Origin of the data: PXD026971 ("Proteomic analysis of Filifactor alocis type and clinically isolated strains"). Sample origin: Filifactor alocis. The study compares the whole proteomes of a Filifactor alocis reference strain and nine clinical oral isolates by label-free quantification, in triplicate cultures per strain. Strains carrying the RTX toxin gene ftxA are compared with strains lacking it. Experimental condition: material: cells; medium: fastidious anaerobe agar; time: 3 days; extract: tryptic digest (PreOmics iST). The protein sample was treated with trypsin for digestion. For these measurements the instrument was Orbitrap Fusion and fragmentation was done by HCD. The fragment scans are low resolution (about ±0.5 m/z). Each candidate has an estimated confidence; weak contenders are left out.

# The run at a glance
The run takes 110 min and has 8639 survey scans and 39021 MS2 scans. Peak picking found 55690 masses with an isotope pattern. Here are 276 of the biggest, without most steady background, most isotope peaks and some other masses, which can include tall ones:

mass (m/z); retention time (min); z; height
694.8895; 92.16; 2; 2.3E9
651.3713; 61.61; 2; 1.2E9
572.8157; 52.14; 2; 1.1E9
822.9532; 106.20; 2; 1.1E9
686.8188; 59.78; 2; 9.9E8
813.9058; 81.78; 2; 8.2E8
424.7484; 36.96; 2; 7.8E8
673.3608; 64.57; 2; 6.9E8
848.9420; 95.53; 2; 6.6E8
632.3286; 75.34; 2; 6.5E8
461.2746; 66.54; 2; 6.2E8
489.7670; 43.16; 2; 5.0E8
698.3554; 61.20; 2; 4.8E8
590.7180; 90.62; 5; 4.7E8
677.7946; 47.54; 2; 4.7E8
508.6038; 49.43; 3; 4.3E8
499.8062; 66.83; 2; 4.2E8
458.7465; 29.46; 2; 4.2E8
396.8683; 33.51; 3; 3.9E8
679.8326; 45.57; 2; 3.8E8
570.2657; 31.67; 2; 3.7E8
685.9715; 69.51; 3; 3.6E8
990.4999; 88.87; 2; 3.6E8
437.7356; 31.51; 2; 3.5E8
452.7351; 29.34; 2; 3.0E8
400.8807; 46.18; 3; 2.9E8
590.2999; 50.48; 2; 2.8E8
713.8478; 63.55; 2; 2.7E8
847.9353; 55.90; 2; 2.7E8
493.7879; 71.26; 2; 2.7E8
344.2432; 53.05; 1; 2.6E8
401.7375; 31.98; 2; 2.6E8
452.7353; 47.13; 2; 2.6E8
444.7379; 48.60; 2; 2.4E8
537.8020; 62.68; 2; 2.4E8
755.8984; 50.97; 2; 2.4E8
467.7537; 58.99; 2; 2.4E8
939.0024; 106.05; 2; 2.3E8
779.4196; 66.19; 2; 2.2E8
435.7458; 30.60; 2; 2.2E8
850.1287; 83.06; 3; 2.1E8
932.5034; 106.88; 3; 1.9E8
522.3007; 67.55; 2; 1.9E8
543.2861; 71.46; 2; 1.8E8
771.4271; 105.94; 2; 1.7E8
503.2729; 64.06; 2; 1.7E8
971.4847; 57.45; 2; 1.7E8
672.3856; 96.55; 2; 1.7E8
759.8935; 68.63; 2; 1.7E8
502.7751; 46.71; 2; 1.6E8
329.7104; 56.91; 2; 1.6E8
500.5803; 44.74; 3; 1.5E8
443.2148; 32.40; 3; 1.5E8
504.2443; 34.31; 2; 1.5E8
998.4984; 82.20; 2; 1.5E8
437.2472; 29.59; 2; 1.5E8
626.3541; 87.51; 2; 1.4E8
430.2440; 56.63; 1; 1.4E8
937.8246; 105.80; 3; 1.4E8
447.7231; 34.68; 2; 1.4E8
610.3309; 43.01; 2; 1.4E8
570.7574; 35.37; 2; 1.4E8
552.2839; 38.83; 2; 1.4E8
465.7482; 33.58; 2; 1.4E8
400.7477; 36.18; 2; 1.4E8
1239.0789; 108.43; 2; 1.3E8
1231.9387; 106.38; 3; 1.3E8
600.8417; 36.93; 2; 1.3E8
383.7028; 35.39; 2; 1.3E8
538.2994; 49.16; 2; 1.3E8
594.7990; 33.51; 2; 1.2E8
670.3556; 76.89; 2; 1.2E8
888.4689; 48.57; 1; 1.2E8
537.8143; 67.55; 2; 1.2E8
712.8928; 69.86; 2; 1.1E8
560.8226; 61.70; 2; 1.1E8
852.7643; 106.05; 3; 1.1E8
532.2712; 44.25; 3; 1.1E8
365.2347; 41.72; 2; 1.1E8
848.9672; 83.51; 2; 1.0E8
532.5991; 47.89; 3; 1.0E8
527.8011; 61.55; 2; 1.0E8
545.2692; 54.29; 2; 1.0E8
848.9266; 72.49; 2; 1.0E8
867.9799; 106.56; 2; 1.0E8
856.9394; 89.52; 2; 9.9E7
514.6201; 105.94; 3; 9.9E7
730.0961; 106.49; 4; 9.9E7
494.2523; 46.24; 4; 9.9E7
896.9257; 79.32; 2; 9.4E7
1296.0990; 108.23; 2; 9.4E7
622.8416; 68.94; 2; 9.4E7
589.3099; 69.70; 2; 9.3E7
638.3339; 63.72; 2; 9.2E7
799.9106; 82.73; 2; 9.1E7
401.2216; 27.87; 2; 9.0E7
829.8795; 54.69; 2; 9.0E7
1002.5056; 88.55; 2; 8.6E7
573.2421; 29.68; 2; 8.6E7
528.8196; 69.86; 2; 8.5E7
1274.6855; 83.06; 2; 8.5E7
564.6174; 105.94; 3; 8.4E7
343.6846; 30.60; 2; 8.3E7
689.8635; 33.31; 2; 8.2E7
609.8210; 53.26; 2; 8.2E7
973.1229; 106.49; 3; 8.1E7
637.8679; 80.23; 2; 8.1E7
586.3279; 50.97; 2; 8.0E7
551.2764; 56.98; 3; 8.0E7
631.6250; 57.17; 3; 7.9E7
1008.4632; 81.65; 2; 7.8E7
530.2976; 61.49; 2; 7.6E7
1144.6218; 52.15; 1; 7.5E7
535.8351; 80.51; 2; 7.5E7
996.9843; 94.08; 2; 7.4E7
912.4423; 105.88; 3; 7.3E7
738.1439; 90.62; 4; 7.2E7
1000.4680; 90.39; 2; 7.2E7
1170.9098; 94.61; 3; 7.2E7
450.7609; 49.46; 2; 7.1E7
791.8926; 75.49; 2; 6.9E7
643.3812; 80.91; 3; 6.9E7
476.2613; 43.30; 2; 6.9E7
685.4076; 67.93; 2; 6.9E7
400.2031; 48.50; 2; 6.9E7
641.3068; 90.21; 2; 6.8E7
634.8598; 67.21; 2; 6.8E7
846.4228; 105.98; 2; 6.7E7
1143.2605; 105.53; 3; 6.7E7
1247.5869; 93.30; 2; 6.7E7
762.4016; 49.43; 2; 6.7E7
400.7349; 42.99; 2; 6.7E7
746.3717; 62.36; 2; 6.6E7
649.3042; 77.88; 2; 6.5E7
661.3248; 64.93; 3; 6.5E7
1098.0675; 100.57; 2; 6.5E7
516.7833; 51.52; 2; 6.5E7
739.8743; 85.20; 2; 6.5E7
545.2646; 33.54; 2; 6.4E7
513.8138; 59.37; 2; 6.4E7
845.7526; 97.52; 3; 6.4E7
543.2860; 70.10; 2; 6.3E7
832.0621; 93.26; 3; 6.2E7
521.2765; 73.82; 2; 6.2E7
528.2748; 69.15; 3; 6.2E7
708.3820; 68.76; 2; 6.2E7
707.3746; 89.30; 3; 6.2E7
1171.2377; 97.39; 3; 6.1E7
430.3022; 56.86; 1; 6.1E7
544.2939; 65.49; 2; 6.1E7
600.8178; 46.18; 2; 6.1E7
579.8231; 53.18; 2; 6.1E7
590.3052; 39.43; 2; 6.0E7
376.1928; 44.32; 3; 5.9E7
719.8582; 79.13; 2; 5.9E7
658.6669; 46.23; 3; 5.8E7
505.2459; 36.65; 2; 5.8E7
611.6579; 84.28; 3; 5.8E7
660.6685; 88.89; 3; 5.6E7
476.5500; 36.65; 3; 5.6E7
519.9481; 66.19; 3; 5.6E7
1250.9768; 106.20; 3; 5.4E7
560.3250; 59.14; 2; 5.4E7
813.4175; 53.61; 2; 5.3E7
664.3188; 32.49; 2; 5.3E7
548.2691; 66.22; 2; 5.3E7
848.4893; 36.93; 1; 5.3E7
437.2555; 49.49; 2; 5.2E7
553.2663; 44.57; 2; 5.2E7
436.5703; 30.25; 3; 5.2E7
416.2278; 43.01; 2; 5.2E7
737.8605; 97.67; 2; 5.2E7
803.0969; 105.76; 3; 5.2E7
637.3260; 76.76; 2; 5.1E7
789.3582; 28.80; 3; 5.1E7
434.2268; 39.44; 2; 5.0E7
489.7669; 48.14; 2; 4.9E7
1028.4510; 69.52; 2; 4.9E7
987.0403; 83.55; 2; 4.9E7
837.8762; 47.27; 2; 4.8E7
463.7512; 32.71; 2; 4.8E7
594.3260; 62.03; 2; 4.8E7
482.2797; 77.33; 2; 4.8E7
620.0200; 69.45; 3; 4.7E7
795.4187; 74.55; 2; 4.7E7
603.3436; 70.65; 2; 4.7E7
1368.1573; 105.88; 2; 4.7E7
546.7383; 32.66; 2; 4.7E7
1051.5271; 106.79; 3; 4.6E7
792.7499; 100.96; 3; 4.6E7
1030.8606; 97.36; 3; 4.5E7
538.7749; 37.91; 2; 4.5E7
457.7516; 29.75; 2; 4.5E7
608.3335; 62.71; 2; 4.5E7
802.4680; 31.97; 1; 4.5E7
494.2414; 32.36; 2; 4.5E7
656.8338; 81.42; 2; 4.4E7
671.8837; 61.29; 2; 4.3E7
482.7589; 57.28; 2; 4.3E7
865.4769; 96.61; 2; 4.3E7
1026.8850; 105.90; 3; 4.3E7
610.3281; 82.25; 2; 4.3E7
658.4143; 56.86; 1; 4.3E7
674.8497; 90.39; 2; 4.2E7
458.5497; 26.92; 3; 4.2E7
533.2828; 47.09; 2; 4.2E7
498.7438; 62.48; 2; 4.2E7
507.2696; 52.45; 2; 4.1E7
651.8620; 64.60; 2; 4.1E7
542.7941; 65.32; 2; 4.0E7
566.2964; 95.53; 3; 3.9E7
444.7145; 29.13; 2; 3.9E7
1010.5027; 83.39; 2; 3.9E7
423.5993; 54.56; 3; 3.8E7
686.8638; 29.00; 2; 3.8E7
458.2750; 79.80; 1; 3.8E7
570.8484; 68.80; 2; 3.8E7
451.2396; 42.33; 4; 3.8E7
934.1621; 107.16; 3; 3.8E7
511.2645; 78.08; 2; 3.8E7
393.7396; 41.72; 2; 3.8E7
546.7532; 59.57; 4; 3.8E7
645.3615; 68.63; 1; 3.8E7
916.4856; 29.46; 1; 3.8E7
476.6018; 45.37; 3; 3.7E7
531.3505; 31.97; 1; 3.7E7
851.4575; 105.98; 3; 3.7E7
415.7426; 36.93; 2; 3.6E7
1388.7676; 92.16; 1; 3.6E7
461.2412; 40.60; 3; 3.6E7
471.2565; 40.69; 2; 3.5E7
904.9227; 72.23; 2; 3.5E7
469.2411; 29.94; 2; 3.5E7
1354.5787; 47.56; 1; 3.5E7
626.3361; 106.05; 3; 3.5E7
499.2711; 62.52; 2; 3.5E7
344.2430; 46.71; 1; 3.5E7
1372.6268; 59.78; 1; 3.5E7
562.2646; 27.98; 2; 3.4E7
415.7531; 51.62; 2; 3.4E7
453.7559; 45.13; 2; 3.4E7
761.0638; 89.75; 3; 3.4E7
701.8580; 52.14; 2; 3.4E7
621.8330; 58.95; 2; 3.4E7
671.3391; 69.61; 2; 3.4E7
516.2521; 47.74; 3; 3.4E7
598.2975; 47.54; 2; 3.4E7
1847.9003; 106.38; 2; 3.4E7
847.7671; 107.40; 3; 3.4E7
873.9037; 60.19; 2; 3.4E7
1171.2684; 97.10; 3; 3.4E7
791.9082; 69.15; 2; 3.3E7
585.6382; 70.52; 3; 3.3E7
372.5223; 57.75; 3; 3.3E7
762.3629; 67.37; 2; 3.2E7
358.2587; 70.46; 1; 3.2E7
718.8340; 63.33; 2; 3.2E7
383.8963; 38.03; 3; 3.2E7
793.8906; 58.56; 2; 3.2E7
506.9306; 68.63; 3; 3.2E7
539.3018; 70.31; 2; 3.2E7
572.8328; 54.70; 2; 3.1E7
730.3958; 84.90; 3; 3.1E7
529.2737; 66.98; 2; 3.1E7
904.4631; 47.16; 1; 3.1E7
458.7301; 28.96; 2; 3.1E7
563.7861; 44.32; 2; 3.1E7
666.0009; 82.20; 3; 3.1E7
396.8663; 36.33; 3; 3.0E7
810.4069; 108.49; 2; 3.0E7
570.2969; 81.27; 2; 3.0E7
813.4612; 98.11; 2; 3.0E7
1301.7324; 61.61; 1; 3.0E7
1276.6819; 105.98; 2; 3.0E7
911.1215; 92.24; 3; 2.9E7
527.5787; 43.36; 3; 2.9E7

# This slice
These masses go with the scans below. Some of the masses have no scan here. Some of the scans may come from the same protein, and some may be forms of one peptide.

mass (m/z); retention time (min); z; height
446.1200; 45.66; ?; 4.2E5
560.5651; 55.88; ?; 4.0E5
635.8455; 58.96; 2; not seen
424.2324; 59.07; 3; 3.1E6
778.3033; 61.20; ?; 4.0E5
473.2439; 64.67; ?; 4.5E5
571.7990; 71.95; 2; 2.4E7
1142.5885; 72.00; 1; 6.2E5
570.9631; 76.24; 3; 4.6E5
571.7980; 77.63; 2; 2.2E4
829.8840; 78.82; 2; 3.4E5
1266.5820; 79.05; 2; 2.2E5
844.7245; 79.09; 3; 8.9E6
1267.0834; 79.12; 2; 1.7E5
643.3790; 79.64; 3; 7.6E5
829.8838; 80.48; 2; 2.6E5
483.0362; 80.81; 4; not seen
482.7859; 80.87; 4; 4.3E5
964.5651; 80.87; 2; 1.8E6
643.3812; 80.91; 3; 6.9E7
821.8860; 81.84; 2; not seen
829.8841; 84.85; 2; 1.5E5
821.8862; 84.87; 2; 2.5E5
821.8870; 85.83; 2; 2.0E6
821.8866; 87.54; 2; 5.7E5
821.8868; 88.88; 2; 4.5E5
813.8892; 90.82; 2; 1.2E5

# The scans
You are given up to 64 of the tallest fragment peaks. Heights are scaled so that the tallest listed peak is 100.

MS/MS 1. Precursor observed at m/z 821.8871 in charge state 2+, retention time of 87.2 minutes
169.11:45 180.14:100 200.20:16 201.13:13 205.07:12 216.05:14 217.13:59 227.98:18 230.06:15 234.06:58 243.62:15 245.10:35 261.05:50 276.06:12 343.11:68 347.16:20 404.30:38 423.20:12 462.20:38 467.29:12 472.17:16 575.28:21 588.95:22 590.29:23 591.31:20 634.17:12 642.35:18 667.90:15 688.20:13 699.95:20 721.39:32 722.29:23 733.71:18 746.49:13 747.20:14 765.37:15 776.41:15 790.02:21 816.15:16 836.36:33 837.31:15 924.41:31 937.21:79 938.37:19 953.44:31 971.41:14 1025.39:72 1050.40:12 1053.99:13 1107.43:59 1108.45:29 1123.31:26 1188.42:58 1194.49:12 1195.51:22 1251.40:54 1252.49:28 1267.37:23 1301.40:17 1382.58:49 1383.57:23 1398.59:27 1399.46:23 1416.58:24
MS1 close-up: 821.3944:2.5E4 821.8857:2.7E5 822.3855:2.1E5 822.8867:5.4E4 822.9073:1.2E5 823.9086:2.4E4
Proposed sequence: LM[Oxidation]MGSGLTDMWGISK
ID confidence: 70%
Runners-up: LMM[Oxidation]GSGLTDMWGISK [30%]
Source protein: Glutaconate CoA-transferase subunit A (gctA, D6GTN1)
Peaks accounted for (top candidate):
216.05 y2-H2O
234.06 y2
261.05 b2
347.16 y3
404.30 y4
575.28 b6-H2O
590.29 y5
688.20 b7-H2O
721.39 y6
765.37 y14^2
836.36 y7
837.31 y7 13C
937.21 y8
938.37 y8 13C
1050.40 y9
1107.43 y10
1108.45 y10 13C
1194.49 y11
1251.40 y12
1252.49 y12 13C
1382.58 y13
1383.57 y13 13C

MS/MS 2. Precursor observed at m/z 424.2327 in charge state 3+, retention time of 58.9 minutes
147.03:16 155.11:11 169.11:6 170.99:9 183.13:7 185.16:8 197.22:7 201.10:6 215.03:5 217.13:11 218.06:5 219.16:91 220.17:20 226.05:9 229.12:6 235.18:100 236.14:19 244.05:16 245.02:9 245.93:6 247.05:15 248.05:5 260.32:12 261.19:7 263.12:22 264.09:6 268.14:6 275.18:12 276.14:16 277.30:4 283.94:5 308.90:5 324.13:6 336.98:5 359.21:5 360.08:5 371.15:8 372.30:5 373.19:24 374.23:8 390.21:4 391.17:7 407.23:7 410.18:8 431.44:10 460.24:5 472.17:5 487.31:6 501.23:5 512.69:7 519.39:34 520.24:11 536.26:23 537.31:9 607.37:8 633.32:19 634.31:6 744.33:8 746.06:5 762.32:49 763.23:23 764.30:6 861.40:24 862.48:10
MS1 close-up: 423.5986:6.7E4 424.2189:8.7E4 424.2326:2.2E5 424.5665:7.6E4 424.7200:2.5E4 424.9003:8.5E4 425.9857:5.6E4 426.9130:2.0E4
Proposed sequence: FVYVENPFKK
ID confidence: 99%
Source protein: Glutaconate CoA-transferase subunit A (gctA, D6GTN1)
Peaks accounted for:
147.03 y1
219.16 a2
229.12 b2-H2O
247.05 b2
260.32 y4^2
275.18 y2
410.18 b3
431.44 y7^2
501.23 y4-H2O
512.69 y8^2
519.39 y4
520.24 y4 13C
633.32 y5
634.31 y5 13C
744.33 y6-H2O
762.32 y6
763.23 y6 13C
861.40 y7
862.48 y7 13C

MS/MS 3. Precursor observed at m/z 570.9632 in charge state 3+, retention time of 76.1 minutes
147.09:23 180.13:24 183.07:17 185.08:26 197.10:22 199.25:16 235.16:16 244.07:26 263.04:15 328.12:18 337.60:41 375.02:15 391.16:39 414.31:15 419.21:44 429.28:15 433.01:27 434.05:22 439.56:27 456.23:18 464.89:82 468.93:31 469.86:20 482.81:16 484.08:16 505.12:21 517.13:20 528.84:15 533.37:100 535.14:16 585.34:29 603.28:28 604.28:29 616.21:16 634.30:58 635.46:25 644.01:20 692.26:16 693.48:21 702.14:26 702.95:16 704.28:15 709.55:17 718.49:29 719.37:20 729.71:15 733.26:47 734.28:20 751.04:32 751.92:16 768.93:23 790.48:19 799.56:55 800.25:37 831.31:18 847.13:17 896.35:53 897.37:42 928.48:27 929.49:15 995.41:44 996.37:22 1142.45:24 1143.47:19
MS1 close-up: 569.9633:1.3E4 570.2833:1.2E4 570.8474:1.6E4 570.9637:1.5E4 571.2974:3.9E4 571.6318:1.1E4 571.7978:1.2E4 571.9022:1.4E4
Proposed sequence: LPDDKFVYVENPFK
ID confidence: 99%
Source protein: Glutaconate CoA-transferase subunit A (gctA, D6GTN1)
Peaks accounted for:
147.09 y1
183.07 a2
391.16 y3
505.12 y4
533.37 y13^3
616.21 y5-H2O
634.30 y5
635.46 y5 13C
693.48 y11^2
709.55 b12^2
733.26 y6
734.28 y6 13C
751.04 y12^2
790.48 y13-H2O^2
799.56 y13^2
896.35 y7
995.41 y8
996.37 y8 13C
1142.45 y9
1143.47 y9 13C

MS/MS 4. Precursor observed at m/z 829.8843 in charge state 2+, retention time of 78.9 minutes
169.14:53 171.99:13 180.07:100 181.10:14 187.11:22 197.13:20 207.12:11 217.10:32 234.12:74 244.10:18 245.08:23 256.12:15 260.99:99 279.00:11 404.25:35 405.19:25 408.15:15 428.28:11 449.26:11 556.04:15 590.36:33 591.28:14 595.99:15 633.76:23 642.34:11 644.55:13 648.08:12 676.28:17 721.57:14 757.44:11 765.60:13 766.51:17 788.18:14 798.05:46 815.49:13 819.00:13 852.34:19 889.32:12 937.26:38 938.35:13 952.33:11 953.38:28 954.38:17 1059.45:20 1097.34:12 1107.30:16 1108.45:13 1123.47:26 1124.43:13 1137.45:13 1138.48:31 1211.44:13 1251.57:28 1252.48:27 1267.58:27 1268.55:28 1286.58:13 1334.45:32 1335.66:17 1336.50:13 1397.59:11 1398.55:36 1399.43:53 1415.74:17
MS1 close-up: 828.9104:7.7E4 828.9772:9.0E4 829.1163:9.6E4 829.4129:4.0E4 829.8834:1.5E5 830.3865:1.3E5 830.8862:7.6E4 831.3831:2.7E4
Proposed sequence: LM[Oxidation]MGSGLTDM[Oxidation]WGISK
ID confidence: 55%
Runners-up: LM[Oxidation]M[Oxidation]GSGLTDMWGISK [40%]
Source protein: Glutaconate CoA-transferase subunit A (gctA, D6GTN1)
Peaks accounted for (top candidate):
217.10 y2-NH3
234.12 y2
260.99 b2
404.25 y4
449.26 b4
590.36 y5
591.28 y5 13C
852.34 y7
953.38 y8
954.38 y8 13C
1123.47 y10
1124.43 y10 13C
1267.58 y12
1397.59 a13
1398.55 y13

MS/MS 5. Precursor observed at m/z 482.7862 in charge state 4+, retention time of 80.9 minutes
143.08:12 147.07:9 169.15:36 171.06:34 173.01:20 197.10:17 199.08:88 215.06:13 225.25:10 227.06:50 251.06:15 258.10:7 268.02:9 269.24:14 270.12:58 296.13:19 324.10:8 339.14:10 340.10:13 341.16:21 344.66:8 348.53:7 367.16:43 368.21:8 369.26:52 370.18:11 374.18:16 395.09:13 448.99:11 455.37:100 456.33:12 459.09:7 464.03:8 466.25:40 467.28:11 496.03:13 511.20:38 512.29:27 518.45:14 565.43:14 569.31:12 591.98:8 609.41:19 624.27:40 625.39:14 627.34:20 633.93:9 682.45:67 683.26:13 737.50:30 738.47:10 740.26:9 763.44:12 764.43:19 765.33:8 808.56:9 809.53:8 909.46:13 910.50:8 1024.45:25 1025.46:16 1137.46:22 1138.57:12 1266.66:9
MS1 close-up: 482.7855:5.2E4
Proposed sequence: VVAVPVPEIDTAIIHVQK
ID confidence: 99%
Source protein: Glutaconate CoA-transferase subunit A (gctA, D6GTN1)
Peaks accounted for:
147.07 y1
171.06 a2
199.08 b2
258.10 y2-NH3
270.12 b3
341.16 a4
369.26 b4 or y6^2
374.18 y3
455.37 y12^3 or y8^2
466.25 b5
467.28 b5 13C
511.20 y4
565.43 b6
569.31 y10^2
624.27 y5
625.39 y5 13C
633.93 y11^2
682.45 y12^2
737.50 y6
738.47 y6 13C
763.44 a8
808.56 y7
909.46 y8
910.50 y8 13C
1024.45 y9
1025.46 y9 13C
1266.66 y11

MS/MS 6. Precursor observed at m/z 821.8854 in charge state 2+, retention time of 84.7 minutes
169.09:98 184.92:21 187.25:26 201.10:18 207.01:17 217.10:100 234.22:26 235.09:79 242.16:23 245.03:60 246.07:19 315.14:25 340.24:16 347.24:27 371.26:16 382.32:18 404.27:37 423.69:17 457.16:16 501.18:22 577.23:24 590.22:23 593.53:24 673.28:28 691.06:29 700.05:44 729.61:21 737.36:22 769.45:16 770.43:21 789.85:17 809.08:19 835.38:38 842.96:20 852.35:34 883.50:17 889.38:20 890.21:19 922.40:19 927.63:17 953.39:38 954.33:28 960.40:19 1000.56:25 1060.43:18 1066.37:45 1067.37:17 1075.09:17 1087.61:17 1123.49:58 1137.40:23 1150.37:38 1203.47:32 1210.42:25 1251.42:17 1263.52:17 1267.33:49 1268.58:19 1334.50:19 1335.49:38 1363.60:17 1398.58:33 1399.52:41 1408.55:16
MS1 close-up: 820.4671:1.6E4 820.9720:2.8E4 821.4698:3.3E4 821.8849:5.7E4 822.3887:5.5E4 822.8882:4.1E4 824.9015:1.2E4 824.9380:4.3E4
Proposed sequence: LMMGSGLTDM[Oxidation]WGISK
ID confidence: 99%
Source protein: Glutaconate CoA-transferase subunit A (gctA, D6GTN1)
Peaks accounted for:
217.10 a2
234.22 y2
245.03 b2
347.24 y3
404.27 y4
577.23 b6
590.22 y5
700.05 y13^2
737.36 y6
852.35 y7
953.39 y8
954.33 y8 13C
1066.37 y9
1067.37 y9 13C
1123.49 y10
1210.42 y11
1267.33 y12
1398.58 y13

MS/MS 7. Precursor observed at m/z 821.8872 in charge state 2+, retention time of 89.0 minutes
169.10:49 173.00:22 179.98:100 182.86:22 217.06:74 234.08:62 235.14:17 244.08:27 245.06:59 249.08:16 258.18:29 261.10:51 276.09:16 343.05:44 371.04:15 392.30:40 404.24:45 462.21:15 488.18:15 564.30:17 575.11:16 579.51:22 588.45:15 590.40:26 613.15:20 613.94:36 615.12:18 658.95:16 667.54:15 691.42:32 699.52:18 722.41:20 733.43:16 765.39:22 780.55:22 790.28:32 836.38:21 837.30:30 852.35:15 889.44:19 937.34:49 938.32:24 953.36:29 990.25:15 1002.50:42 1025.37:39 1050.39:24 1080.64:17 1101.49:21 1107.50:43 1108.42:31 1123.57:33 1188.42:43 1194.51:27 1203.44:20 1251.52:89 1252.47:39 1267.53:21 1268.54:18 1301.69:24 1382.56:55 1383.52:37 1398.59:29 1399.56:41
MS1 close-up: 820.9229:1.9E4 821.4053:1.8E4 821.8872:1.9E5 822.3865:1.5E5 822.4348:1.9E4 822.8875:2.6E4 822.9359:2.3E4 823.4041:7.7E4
Same precursor as scan 6, but 4 min later. A modification may sit on another residue here, which would move the fragments between the two sites. Shared peaks include scan 6's y2, y4 and y5.
Proposed sequence: LM[Oxidation]MGSGLTDMWGISK
ID confidence: 90%
Runners-up: LMM[Oxidation]GSGLTDMWGISK [5%]
Source protein: Glutaconate CoA-transferase subunit A (gctA, D6GTN1)
Peaks accounted for (top candidate):
217.06 y2-NH3
234.08 y2
244.08 b2-NH3
261.10 b2
392.30 b3
404.24 y4
575.11 b6-H2O
590.40 y5
765.39 y14^2
836.38 y7
937.34 y8
938.32 y8 13C
1050.39 y9
1107.50 y10
1108.42 y10 13C
1194.51 y11
1251.52 y12
1252.47 y12 13C
1382.56 y13
1383.52 y13 13C

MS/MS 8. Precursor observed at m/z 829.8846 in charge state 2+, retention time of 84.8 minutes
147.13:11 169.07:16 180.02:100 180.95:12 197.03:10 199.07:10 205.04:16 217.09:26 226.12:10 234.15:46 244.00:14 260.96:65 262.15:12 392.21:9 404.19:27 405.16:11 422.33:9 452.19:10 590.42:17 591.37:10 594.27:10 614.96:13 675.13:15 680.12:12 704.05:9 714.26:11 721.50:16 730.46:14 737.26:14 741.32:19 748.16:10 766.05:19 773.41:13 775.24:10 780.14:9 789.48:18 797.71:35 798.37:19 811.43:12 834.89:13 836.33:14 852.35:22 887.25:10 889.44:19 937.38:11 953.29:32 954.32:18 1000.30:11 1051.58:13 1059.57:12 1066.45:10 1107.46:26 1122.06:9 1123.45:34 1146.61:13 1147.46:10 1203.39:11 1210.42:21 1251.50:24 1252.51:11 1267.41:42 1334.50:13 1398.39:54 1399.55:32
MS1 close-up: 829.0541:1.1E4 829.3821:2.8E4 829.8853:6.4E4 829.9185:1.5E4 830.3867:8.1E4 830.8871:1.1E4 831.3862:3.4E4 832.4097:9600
Relative to scan 7, this peptide measures about 15.99 Da heavier. Shared peaks include that scan's b2, b3, y2, y4 and y5. Moved by the same mass: scan 7's y7 to 852.35, y8 to 953.29, y9 to 1066.45, y10 to 1123.45, y11 to 1210.42.
Proposed sequence: LM[Oxidation]MGSGLTDM[Oxidation]WGISK
ID confidence: 99%
Source protein: Glutaconate CoA-transferase subunit A (gctA, D6GTN1)
Peaks accounted for:
147.13 y1
217.09 y2-NH3
234.15 y2
260.96 b2
392.21 b3
404.19 y4
590.42 y5
737.26 y6
773.41 y14^2
852.35 y7
953.29 y8
954.32 y8 13C
1066.45 y9
1123.45 y10
1210.42 y11
1267.41 y12
1398.39 y13
1399.55 y13 13C

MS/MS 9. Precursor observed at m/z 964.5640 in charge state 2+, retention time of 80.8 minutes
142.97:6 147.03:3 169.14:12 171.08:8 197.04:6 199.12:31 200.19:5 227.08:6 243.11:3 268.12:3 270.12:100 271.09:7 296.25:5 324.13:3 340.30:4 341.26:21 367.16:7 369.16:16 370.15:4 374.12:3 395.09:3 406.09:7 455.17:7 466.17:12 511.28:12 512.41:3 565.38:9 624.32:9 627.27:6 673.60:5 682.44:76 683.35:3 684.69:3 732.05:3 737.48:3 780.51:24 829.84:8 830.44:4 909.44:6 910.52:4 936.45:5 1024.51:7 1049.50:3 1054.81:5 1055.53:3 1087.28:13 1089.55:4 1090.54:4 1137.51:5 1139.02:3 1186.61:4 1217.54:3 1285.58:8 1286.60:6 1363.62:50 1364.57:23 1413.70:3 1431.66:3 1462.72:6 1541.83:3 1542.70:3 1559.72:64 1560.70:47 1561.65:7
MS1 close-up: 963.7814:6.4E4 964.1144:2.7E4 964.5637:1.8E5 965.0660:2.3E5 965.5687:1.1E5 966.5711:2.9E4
The same neutral mass as scan 5, in a different charge state and at about the same time. Shared peaks include that scan's y1, y3, y4, y5, y6, y8, y9 and y12^2.
Proposed sequence: VVAVPVPEIDTAIIHVQK
ID confidence: 99%
Source protein: Glutaconate CoA-transferase subunit A (gctA, D6GTN1)
Peaks accounted for:
147.03 y1
171.08 a2
199.12 b2
270.12 b3
341.26 a4
369.16 b4
370.15 b4 13C
374.12 y3
466.17 b5
511.28 y4
512.41 y4 13C
565.38 b6
624.32 y5
682.44 y12^2
732.05 y13^2
737.48 y6
780.51 y14^2
829.84 y15^2
909.44 y8
910.52 y8 13C
1024.51 y9
1137.51 y10
1363.62 y12
1364.57 y12 13C
1462.72 y13
1541.83 y14-H2O
1542.70 y14-NH3
1559.72 y14
1560.70 y14 13C

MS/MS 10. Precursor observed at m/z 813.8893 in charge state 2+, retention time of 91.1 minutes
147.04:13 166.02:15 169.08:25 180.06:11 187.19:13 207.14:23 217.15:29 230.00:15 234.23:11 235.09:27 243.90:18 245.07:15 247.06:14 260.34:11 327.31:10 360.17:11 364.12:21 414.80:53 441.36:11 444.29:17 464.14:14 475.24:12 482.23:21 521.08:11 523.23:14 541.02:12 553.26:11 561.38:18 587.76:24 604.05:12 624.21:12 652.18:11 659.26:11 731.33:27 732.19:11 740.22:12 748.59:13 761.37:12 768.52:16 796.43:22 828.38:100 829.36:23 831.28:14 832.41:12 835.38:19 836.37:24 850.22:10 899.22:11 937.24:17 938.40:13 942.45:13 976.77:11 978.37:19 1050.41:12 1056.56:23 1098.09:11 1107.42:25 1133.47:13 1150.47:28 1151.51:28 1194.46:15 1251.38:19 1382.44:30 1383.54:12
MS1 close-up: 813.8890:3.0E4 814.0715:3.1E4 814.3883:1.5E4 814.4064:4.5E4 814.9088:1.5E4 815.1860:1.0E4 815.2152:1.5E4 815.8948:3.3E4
Compared with scan 6, the neutral mass is about 15.99 Da lighter. Moved by the same mass: scan 6's y7 to 836.37, y8 to 937.24, y9 to 1050.41, y10 to 1107.42, y11 to 1194.46.
Proposed sequence: LMMGSGLTDMWGISK
ID confidence: 99%
Source protein: Glutaconate CoA-transferase subunit A (gctA, D6GTN1)
Peaks accounted for:
147.04 y1
836.37 y7
937.24 y8
1050.41 y9
1107.42 y10
1194.46 y11
1251.38 y12
1382.44 y13
1383.54 y13 13C

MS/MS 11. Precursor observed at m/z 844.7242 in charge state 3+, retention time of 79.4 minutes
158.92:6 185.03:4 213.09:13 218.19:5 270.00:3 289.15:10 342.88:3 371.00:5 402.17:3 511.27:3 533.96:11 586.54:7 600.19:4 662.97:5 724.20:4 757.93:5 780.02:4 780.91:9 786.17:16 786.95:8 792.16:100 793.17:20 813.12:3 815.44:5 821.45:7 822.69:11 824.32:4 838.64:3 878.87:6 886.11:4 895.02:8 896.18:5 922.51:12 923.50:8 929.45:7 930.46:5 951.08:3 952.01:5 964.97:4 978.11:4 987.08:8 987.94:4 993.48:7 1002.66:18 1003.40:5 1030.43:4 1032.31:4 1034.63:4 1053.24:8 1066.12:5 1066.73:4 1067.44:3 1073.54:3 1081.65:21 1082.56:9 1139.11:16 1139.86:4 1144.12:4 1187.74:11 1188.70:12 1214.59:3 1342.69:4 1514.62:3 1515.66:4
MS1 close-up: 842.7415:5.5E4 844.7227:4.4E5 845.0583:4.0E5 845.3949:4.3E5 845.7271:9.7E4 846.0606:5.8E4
Proposed sequence: ASPDGTC[Carbamidomethyl]SIEGDEFHDIDIAIAAK
ID confidence: 99%
Source protein: Glutaconate CoA-transferase subunit A (gctA, D6GTN1)
Peaks accounted for:
158.92 b2
218.19 y2
289.15 y3
371.00 b4
402.17 y4
511.27 b6-H2O
533.96 y10^2
757.93 y14^2
786.17 y22-H2O^3
792.16 y22^3
822.69 y15^2
878.87 y16^2
922.51 y17^2
929.45 y9
930.46 y9 13C
1002.66 y18^2
1030.43 b19^2
1053.24 y19^2
1066.12 b20^2
1066.73 y10
1081.65 y20^2
1139.11 y21^2
1187.74 y22^2
1342.69 y12
1514.62 y14

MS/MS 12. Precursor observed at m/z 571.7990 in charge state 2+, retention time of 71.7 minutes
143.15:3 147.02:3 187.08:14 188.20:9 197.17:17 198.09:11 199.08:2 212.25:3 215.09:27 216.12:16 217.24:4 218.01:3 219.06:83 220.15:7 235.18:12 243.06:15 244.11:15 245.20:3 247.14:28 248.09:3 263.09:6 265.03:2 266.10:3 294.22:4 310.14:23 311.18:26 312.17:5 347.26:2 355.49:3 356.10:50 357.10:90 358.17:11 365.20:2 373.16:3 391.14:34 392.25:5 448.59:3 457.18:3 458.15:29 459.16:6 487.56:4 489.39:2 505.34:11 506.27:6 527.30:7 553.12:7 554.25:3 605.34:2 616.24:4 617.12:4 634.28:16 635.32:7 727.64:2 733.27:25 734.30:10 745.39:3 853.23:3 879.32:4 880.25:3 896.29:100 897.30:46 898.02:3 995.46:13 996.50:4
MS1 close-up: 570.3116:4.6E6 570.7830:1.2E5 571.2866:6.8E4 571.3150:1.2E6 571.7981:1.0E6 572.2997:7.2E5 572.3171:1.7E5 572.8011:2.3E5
Against scan 2, the neutral mass is about 128.09 Da lighter. Recurring here: that scan's b2 and y1. Shifted by that mass: that scan's y4 to 391.14 (y3 here), y5 to 505.34 (y4 here), y6 to 634.28 (y5 here), y7 to 733.27 (y6 here).
Proposed sequence: FVYVENPFK
ID confidence: 99%
Source protein: Glutaconate CoA-transferase subunit A (gctA, D6GTN1)
Peaks accounted for:
147.02 y1
219.06 a2
247.14 b2
294.22 y2
373.16 y3-H2O
391.14 y3
505.34 y4
616.24 y5-H2O
634.28 y5
635.32 y5 13C
733.27 y6
879.32 y7-NH3
896.29 y7
897.30 y7 13C
995.46 y8

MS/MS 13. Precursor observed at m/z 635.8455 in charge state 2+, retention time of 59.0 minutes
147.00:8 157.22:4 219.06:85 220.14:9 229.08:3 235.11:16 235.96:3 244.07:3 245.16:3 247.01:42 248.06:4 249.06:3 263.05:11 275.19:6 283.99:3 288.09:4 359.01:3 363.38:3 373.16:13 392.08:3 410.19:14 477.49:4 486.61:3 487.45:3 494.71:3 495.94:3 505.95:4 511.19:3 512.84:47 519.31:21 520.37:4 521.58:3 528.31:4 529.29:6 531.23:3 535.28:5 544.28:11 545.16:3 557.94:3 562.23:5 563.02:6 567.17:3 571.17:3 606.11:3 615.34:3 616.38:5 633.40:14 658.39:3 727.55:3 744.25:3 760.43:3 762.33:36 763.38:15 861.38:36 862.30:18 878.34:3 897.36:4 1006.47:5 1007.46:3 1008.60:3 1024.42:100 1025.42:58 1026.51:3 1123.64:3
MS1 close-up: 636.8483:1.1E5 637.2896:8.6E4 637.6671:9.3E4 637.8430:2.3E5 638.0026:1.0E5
The same neutral mass as scan 2, in a different charge state and at about the same time. Recurring here: that scan's b3, y1, y2, y4, y5, y6, y7 and y8^2.
Proposed sequence: FVYVENPFKK
ID confidence: 99%
Source protein: Glutaconate CoA-transferase subunit A (gctA, D6GTN1)
Peaks accounted for:
147.00 y1
219.06 a2
229.08 b2-H2O
247.01 b2
275.19 y2
373.16 y6-H2O^2 or y6-NH3^2
392.08 b3-H2O
410.19 b3
512.84 y8^2
519.31 y4
520.37 y4 13C
633.40 y5
744.25 y6-H2O
762.33 y6
763.38 y6 13C
861.38 y7
862.30 y7 13C
1006.47 y8-H2O
1024.42 y8
1025.42 y8 13C
1123.64 y9

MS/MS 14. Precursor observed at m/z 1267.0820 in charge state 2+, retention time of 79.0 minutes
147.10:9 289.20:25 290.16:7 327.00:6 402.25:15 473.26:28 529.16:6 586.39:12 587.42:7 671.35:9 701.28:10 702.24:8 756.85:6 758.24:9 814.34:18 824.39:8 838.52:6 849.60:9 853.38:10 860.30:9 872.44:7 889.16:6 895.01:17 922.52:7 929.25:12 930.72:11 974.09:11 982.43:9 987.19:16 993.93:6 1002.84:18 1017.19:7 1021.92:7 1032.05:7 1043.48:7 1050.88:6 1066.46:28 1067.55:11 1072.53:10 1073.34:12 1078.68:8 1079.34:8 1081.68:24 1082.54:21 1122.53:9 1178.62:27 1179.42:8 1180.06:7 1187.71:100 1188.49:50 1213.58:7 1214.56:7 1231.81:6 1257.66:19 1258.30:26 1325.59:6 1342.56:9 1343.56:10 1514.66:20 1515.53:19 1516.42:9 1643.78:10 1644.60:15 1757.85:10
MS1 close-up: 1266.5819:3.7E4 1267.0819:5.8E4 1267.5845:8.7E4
Proposed sequence: ASPDGTC[Carbamidomethyl]SIEGDEFHDIDIAIAAK isolated at M+1
ID confidence: 99%
Source protein: Glutaconate CoA-transferase subunit A (gctA, D6GTN1)
Peaks accounted for:
147.10 y1
289.20 y3
402.25 y4
473.26 y5
529.16 b6
586.39 y6
671.35 b7-H2O
701.28 y7
758.24 b8-H2O
814.34 y8
889.16 b9
922.52 y17^2
929.25 y9
974.09 b18^2
1002.84 y18^2
1066.46 y10
1067.55 y10 13C
1072.53 y20-H2O^2
1081.68 y20^2
1122.53 b21^2
1178.62 y22-H2O^2
1187.71 y22^2
1213.58 y11
1214.56 y11 13C
1257.66 prec-H2O^2
1325.59 y12-NH3
1342.56 y12
1514.66 y14
1515.53 y14 13C
1643.78 y15

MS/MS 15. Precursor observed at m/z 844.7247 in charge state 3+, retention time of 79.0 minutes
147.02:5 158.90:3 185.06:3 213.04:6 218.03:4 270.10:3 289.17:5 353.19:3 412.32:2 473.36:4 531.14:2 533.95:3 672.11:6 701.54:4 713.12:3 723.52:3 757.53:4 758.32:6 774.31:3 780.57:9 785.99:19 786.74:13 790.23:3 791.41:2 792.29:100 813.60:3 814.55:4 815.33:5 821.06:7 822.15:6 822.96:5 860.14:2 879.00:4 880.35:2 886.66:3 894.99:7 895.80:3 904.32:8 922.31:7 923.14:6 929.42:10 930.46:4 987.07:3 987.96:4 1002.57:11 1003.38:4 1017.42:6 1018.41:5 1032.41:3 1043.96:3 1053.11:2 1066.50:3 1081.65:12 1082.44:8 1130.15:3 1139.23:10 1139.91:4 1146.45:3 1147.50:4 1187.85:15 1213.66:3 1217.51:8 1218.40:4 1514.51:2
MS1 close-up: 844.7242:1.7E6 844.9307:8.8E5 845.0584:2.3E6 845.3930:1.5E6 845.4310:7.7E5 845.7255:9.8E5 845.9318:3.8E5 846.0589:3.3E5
The same precursor as scan 11 and at about the same time. Shared peaks include scan 11's y16^2, y17^2, y18^2, y19^2, y20^2, y21^2, y22^2 and y22^3.
Proposed sequence: ASPDGTC[Carbamidomethyl]SIEGDEFHDIDIAIAAK
ID confidence: 99%
Source protein: Glutaconate CoA-transferase subunit A (gctA, D6GTN1)
Peaks accounted for:
147.02 y1
158.90 b2
218.03 y2
289.17 y3
473.36 y5
701.54 y7
785.99 y22-H2O^3
792.29 y22^3
814.55 y8
879.00 y16^2
922.31 y17^2
929.42 y9
930.46 y9 13C
1002.57 y18^2
1053.11 y19^2
1066.50 y10
1081.65 y20^2
1139.23 y21^2
1187.85 y22^2
1213.66 y11

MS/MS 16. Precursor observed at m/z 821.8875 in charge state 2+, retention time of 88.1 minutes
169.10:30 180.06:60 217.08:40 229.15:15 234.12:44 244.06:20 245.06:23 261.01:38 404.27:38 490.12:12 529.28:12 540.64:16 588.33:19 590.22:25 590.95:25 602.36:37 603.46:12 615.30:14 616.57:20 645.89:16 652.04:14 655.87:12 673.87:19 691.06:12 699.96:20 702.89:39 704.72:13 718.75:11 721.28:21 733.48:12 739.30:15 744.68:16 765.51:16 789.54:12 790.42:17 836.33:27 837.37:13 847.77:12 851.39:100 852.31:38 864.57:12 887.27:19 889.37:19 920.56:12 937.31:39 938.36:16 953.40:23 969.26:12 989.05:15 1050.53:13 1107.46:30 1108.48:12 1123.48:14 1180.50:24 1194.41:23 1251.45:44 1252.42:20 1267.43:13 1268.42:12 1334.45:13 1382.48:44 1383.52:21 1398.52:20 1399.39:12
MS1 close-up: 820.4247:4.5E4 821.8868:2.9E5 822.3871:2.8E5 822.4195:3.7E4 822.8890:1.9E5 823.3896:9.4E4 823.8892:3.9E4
The same precursor as scan 7. Recurring here: that scan's y7, y8, y9, y10, y11, y12, y13 and y14^2.
Proposed sequence: LM[Oxidation]MGSGLTDMWGISK
ID confidence: 90%
Runners-up: LMM[Oxidation]GSGLTDMWGISK [10%]
Source protein: Glutaconate CoA-transferase subunit A (gctA, D6GTN1)
Peaks accounted for (top candidate):
234.12 y2
261.01 b2
404.27 y4
590.22 y5
721.28 y6
765.51 y14^2
836.33 y7
837.37 y7 13C
937.31 y8
938.36 y8 13C
1050.53 y9
1107.46 y10
1108.48 y10 13C
1194.41 y11
1251.45 y12
1252.42 y12 13C
1382.48 y13
1383.52 y13 13C

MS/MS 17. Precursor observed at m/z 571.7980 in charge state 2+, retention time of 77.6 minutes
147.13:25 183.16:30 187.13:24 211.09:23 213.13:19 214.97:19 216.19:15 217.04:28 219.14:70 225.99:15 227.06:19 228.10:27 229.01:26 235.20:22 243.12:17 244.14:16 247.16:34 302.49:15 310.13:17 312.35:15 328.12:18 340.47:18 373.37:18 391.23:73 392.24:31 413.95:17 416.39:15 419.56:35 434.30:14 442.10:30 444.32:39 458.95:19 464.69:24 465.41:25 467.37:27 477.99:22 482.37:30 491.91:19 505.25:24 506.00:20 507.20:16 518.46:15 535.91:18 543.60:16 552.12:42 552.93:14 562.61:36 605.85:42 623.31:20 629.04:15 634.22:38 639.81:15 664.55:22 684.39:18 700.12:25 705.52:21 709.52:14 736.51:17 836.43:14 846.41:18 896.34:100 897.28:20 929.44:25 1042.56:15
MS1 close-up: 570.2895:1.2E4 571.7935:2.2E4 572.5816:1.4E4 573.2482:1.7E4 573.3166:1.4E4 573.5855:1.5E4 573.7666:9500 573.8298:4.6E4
The same precursor as scan 12, but 6 min later. Shared peaks include that scan's b2, y1, y3, y4, y5 and y7.
Proposed sequence: FVYVENPFK
ID confidence: 95%
Source protein: Glutaconate CoA-transferase subunit A (gctA, D6GTN1)
Peaks accounted for:
147.13 y1
219.14 a2
247.16 b2
391.23 y3
505.25 y4
562.61 prec-H2O^2
634.22 y5
896.34 y7
897.28 y7 13C

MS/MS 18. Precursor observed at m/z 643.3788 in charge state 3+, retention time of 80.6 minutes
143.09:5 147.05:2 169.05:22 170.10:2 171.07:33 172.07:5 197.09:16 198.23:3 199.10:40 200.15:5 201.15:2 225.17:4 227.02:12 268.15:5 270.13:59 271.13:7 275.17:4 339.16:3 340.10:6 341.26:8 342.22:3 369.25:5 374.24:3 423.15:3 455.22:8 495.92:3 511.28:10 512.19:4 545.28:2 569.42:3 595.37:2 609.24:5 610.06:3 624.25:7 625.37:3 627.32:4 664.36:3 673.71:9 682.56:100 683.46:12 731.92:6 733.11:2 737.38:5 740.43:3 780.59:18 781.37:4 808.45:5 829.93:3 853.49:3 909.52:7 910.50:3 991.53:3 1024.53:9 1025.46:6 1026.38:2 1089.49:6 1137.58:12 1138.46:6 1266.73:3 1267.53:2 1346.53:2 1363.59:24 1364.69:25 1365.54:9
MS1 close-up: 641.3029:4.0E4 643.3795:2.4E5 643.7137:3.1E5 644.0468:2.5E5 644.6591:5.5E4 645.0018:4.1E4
Same neutral mass as scan 9, at another charge and at about the same time. The peaks in common include scan 9's y8, y9, y10, y12, y12^2, y13^2, y14^2 and y15^2.
Proposed sequence: VVAVPVPEIDTAIIHVQK
ID confidence: 99%
Source protein: Glutaconate CoA-transferase subunit A (gctA, D6GTN1)
Peaks accounted for:
147.05 y1
171.07 a2
199.10 b2
270.13 b3
275.17 y2
341.26 a4
369.25 b4
374.24 y3
511.28 y4
512.19 y4 13C
569.42 y10^2
624.25 y5
625.37 y5 13C
673.71 y12-H2O^2 or y12-NH3^2
682.56 y12^2
731.92 y13^2
737.38 y6
780.59 y14^2
808.45 y7
829.93 y15^2
909.52 y8
910.50 y8 13C
1024.53 y9
1025.46 y9 13C
1137.58 y10
1138.46 y10 13C
1266.73 y11
1267.53 y11 13C
1363.59 y12
1364.69 y12 13C

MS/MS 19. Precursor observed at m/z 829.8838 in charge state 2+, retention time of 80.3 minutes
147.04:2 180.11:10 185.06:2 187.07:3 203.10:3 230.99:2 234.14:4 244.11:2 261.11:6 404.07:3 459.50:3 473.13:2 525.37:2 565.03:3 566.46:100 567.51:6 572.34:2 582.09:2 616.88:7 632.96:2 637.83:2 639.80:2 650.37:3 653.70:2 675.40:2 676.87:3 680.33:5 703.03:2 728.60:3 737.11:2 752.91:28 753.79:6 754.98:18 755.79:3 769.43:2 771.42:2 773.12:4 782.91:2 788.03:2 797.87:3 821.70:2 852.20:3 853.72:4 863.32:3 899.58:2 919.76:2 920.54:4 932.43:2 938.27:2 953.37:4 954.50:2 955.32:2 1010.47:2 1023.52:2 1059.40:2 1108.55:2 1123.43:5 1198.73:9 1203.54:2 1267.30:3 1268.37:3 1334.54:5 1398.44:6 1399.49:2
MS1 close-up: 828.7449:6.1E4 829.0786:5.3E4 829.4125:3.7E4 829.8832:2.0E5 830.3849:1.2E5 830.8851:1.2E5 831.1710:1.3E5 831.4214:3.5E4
The same precursor as scan 8, but 4 min earlier. Recurring here: that scan's y1, y2, y4, y6, y7, y8, y10 and y13.
Proposed sequence: LM[Oxidation]MGSGLTDM[Oxidation]WGISK
ID confidence: 90%
Source protein: Glutaconate CoA-transferase subunit A (gctA, D6GTN1)
Peaks accounted for:
147.04 y1
234.14 y2
261.11 b2
404.07 y4
565.03 a6
572.34 y5-H2O
737.11 y6
852.20 y7
953.37 y8
954.50 y8 13C
1123.43 y10
1398.44 y13
1399.49 y13 13C

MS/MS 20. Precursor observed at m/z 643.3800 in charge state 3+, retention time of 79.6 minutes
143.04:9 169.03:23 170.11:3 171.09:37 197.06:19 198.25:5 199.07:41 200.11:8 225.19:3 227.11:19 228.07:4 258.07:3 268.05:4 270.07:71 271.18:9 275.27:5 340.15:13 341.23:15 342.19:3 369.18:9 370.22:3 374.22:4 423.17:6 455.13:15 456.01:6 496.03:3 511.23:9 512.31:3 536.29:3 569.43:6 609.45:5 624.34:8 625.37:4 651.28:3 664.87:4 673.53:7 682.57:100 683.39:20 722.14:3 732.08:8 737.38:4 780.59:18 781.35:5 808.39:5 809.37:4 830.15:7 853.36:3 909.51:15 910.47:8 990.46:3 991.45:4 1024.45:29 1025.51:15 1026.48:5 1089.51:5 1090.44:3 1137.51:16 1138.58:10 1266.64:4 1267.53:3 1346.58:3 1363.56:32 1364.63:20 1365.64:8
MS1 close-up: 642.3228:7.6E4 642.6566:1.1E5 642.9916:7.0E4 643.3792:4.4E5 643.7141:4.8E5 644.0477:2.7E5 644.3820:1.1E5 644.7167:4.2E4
Same neutral mass as scan 5, in a different charge state. Recurring here: scan 5's y5, y6, y7, y8, y9, y10^2, y11 and y12^2.
Proposed sequence: VVAVPVPEIDTAIIHVQK
ID confidence: 99%
Source protein: Glutaconate CoA-transferase subunit A (gctA, D6GTN1)
Peaks accounted for:
171.09 a2
199.07 b2
258.07 y2-NH3
270.07 b3
341.23 a4
369.18 b4
374.22 y3
455.13 y8^2 or y12^3
511.23 y4
512.31 y4 13C
569.43 y10^2
624.34 y5
625.37 y5 13C
682.57 y12^2
732.08 y13^2
737.38 y6
780.59 y14^2
808.39 y7
830.15 y15^2
909.51 y8
910.47 y8 13C
1024.45 y9
1025.51 y9 13C
1137.51 y10
1138.58 y10 13C
1266.64 y11
1267.53 y11 13C
1363.56 y12
1364.63 y12 13C

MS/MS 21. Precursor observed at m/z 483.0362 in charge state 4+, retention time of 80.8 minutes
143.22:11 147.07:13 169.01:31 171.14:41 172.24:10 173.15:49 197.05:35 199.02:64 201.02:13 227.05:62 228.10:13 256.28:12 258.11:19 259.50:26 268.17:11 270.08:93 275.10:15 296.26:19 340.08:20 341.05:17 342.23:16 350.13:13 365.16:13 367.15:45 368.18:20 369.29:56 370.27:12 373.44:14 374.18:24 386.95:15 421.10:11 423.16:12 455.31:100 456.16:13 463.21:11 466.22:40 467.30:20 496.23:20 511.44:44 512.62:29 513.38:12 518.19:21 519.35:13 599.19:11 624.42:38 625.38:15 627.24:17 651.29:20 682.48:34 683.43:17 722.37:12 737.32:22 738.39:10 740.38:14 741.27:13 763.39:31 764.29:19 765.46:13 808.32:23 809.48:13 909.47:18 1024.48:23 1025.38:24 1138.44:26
Proposed sequence: VVAVPVPEIDTAIIHVQK isolated at M+1
ID confidence: 99%
Source protein: Glutaconate CoA-transferase subunit A (gctA, D6GTN1)
Peaks accounted for:
147.07 y1
171.14 a2
199.02 b2
256.28 y4^2
258.11 y2-NH3
270.08 b3
275.10 y2
369.29 b4 or y6^2
374.18 y3
423.16 y11^3
455.31 y12^3 or y8^2
466.22 b5
511.44 y4
624.42 y5
625.38 y5 13C
682.48 y12^2
737.32 y6
738.39 y6 13C
808.32 y7
809.48 y7 13C
909.47 y8
1024.48 y9

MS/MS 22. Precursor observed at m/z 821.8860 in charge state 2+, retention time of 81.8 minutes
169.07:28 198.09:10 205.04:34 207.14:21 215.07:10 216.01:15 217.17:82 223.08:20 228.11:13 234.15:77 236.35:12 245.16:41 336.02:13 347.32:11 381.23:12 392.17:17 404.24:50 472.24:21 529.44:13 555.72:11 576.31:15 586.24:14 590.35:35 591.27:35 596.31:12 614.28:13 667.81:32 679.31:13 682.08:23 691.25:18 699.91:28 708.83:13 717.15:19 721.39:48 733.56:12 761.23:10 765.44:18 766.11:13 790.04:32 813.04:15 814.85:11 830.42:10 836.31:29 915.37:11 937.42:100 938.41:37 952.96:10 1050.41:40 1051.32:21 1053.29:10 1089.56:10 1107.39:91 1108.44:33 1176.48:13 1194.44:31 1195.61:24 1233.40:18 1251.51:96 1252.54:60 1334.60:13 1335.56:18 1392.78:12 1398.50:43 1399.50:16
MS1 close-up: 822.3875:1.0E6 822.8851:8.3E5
Same precursor as scan 6, but 3 min earlier. A modification may sit on another residue here, which would move the fragments between the two sites. Shared peaks include that scan's b2, y2, y3, y4, y5, y13 and y13^2.
Proposed sequence: LMM[Oxidation]GSGLTDMWGISK
ID confidence: 99%
Source protein: Glutaconate CoA-transferase subunit A (gctA, D6GTN1)
Peaks accounted for:
216.01 y2-H2O
217.17 a2
234.15 y2
245.16 b2
347.32 y3
392.17 b3
404.24 y4
590.35 y5
699.91 y13^2
721.39 y6
765.44 y14^2
813.04 prec-H2O^2
836.31 y7
937.42 y8
938.41 y8 13C
1050.41 y9
1051.32 y9 13C
1053.29 b10
1089.56 y10-H2O
1107.39 y10
1108.44 y10 13C
1176.48 y11-H2O
1194.44 y11
1195.61 y11 13C
1251.51 y12
1252.54 y12 13C
1398.50 y13
1399.50 y13 13C

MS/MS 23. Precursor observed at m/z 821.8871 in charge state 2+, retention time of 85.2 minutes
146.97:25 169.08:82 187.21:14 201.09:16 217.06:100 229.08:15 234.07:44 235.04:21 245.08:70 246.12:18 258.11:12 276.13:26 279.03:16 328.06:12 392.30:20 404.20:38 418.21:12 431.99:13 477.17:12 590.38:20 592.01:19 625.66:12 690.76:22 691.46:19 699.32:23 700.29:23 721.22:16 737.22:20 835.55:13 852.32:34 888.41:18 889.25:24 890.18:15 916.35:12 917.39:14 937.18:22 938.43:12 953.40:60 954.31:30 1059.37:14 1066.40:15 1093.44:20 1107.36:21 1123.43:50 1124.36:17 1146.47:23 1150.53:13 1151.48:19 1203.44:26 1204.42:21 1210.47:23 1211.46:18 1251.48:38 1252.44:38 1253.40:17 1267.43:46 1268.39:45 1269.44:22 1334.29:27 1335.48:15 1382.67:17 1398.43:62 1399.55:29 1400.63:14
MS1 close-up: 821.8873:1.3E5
Same precursor as scan 7, but 4 min earlier. A modification may sit on another residue here, which would move the fragments between the two sites. Recurring here: scan 7's y2, y4 and y5.
Proposed sequence: LMMGSGLTDM[Oxidation]WGISK
ID confidence: 99%
Source protein: Glutaconate CoA-transferase subunit A (gctA, D6GTN1)
Peaks accounted for:
146.97 y1
217.06 a2
234.07 y2
245.08 b2
404.20 y4
477.17 y8^2
590.38 y5
737.22 y6
852.32 y7
888.41 b9-H2O
953.40 y8
954.31 y8 13C
1066.40 y9
1123.43 y10
1124.36 y10 13C
1210.47 y11
1211.46 y11 13C
1267.43 y12
1268.39 y12 13C
1398.43 y13
1399.55 y13 13C

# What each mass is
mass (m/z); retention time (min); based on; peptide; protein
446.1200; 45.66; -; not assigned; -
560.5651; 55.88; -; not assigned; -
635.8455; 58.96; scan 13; FVYVENPFKK; gctA
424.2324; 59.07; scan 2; FVYVENPFKK; gctA
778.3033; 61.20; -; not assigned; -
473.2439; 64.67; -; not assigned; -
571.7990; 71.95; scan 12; FVYVENPFK; gctA
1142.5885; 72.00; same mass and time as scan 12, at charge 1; FVYVENPFK; gctA
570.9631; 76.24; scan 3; LPDDKFVYVENPFK; gctA
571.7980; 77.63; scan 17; FVYVENPFK; gctA
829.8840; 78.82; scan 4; LM[Oxidation]MGSGLTDM[Oxidation]WGISK (site uncertain); gctA
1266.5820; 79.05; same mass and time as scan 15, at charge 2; ASPDGTC[Carbamidomethyl]SIEGDEFHDIDIAIAAK; gctA
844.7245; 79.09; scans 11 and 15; ASPDGTC[Carbamidomethyl]SIEGDEFHDIDIAIAAK; gctA
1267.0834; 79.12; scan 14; ASPDGTC[Carbamidomethyl]SIEGDEFHDIDIAIAAK isolated at M+1; gctA
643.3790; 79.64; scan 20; VVAVPVPEIDTAIIHVQK; gctA
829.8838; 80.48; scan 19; LM[Oxidation]MGSGLTDM[Oxidation]WGISK; gctA
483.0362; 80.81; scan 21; VVAVPVPEIDTAIIHVQK isolated at M+1; gctA
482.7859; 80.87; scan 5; VVAVPVPEIDTAIIHVQK; gctA
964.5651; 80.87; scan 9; VVAVPVPEIDTAIIHVQK; gctA
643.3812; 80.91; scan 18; VVAVPVPEIDTAIIHVQK; gctA
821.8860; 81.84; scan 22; LMM[Oxidation]GSGLTDMWGISK; gctA
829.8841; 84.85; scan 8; LM[Oxidation]MGSGLTDM[Oxidation]WGISK; gctA
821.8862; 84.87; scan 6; LMMGSGLTDM[Oxidation]WGISK; gctA
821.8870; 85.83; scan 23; LMMGSGLTDM[Oxidation]WGISK; gctA
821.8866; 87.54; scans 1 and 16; LM[Oxidation]MGSGLTDMWGISK (site uncertain); gctA
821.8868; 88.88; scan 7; LM[Oxidation]MGSGLTDMWGISK (site uncertain); gctA
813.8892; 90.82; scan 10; LMMGSGLTDMWGISK; gctA

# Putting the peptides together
- Scans 1, 2, 3, 4, 5, 6, 7, 8, 9, 10, 11, 12, 13, 14, 15, 16, 17, 18, 19, 20, 21, 22 and 23: 6 peptides of Glutaconate CoA-transferase subunit A (gctA, D6GTN1). These scans cover residues 124-138, 147-161 and 165-206 of its 317 residues.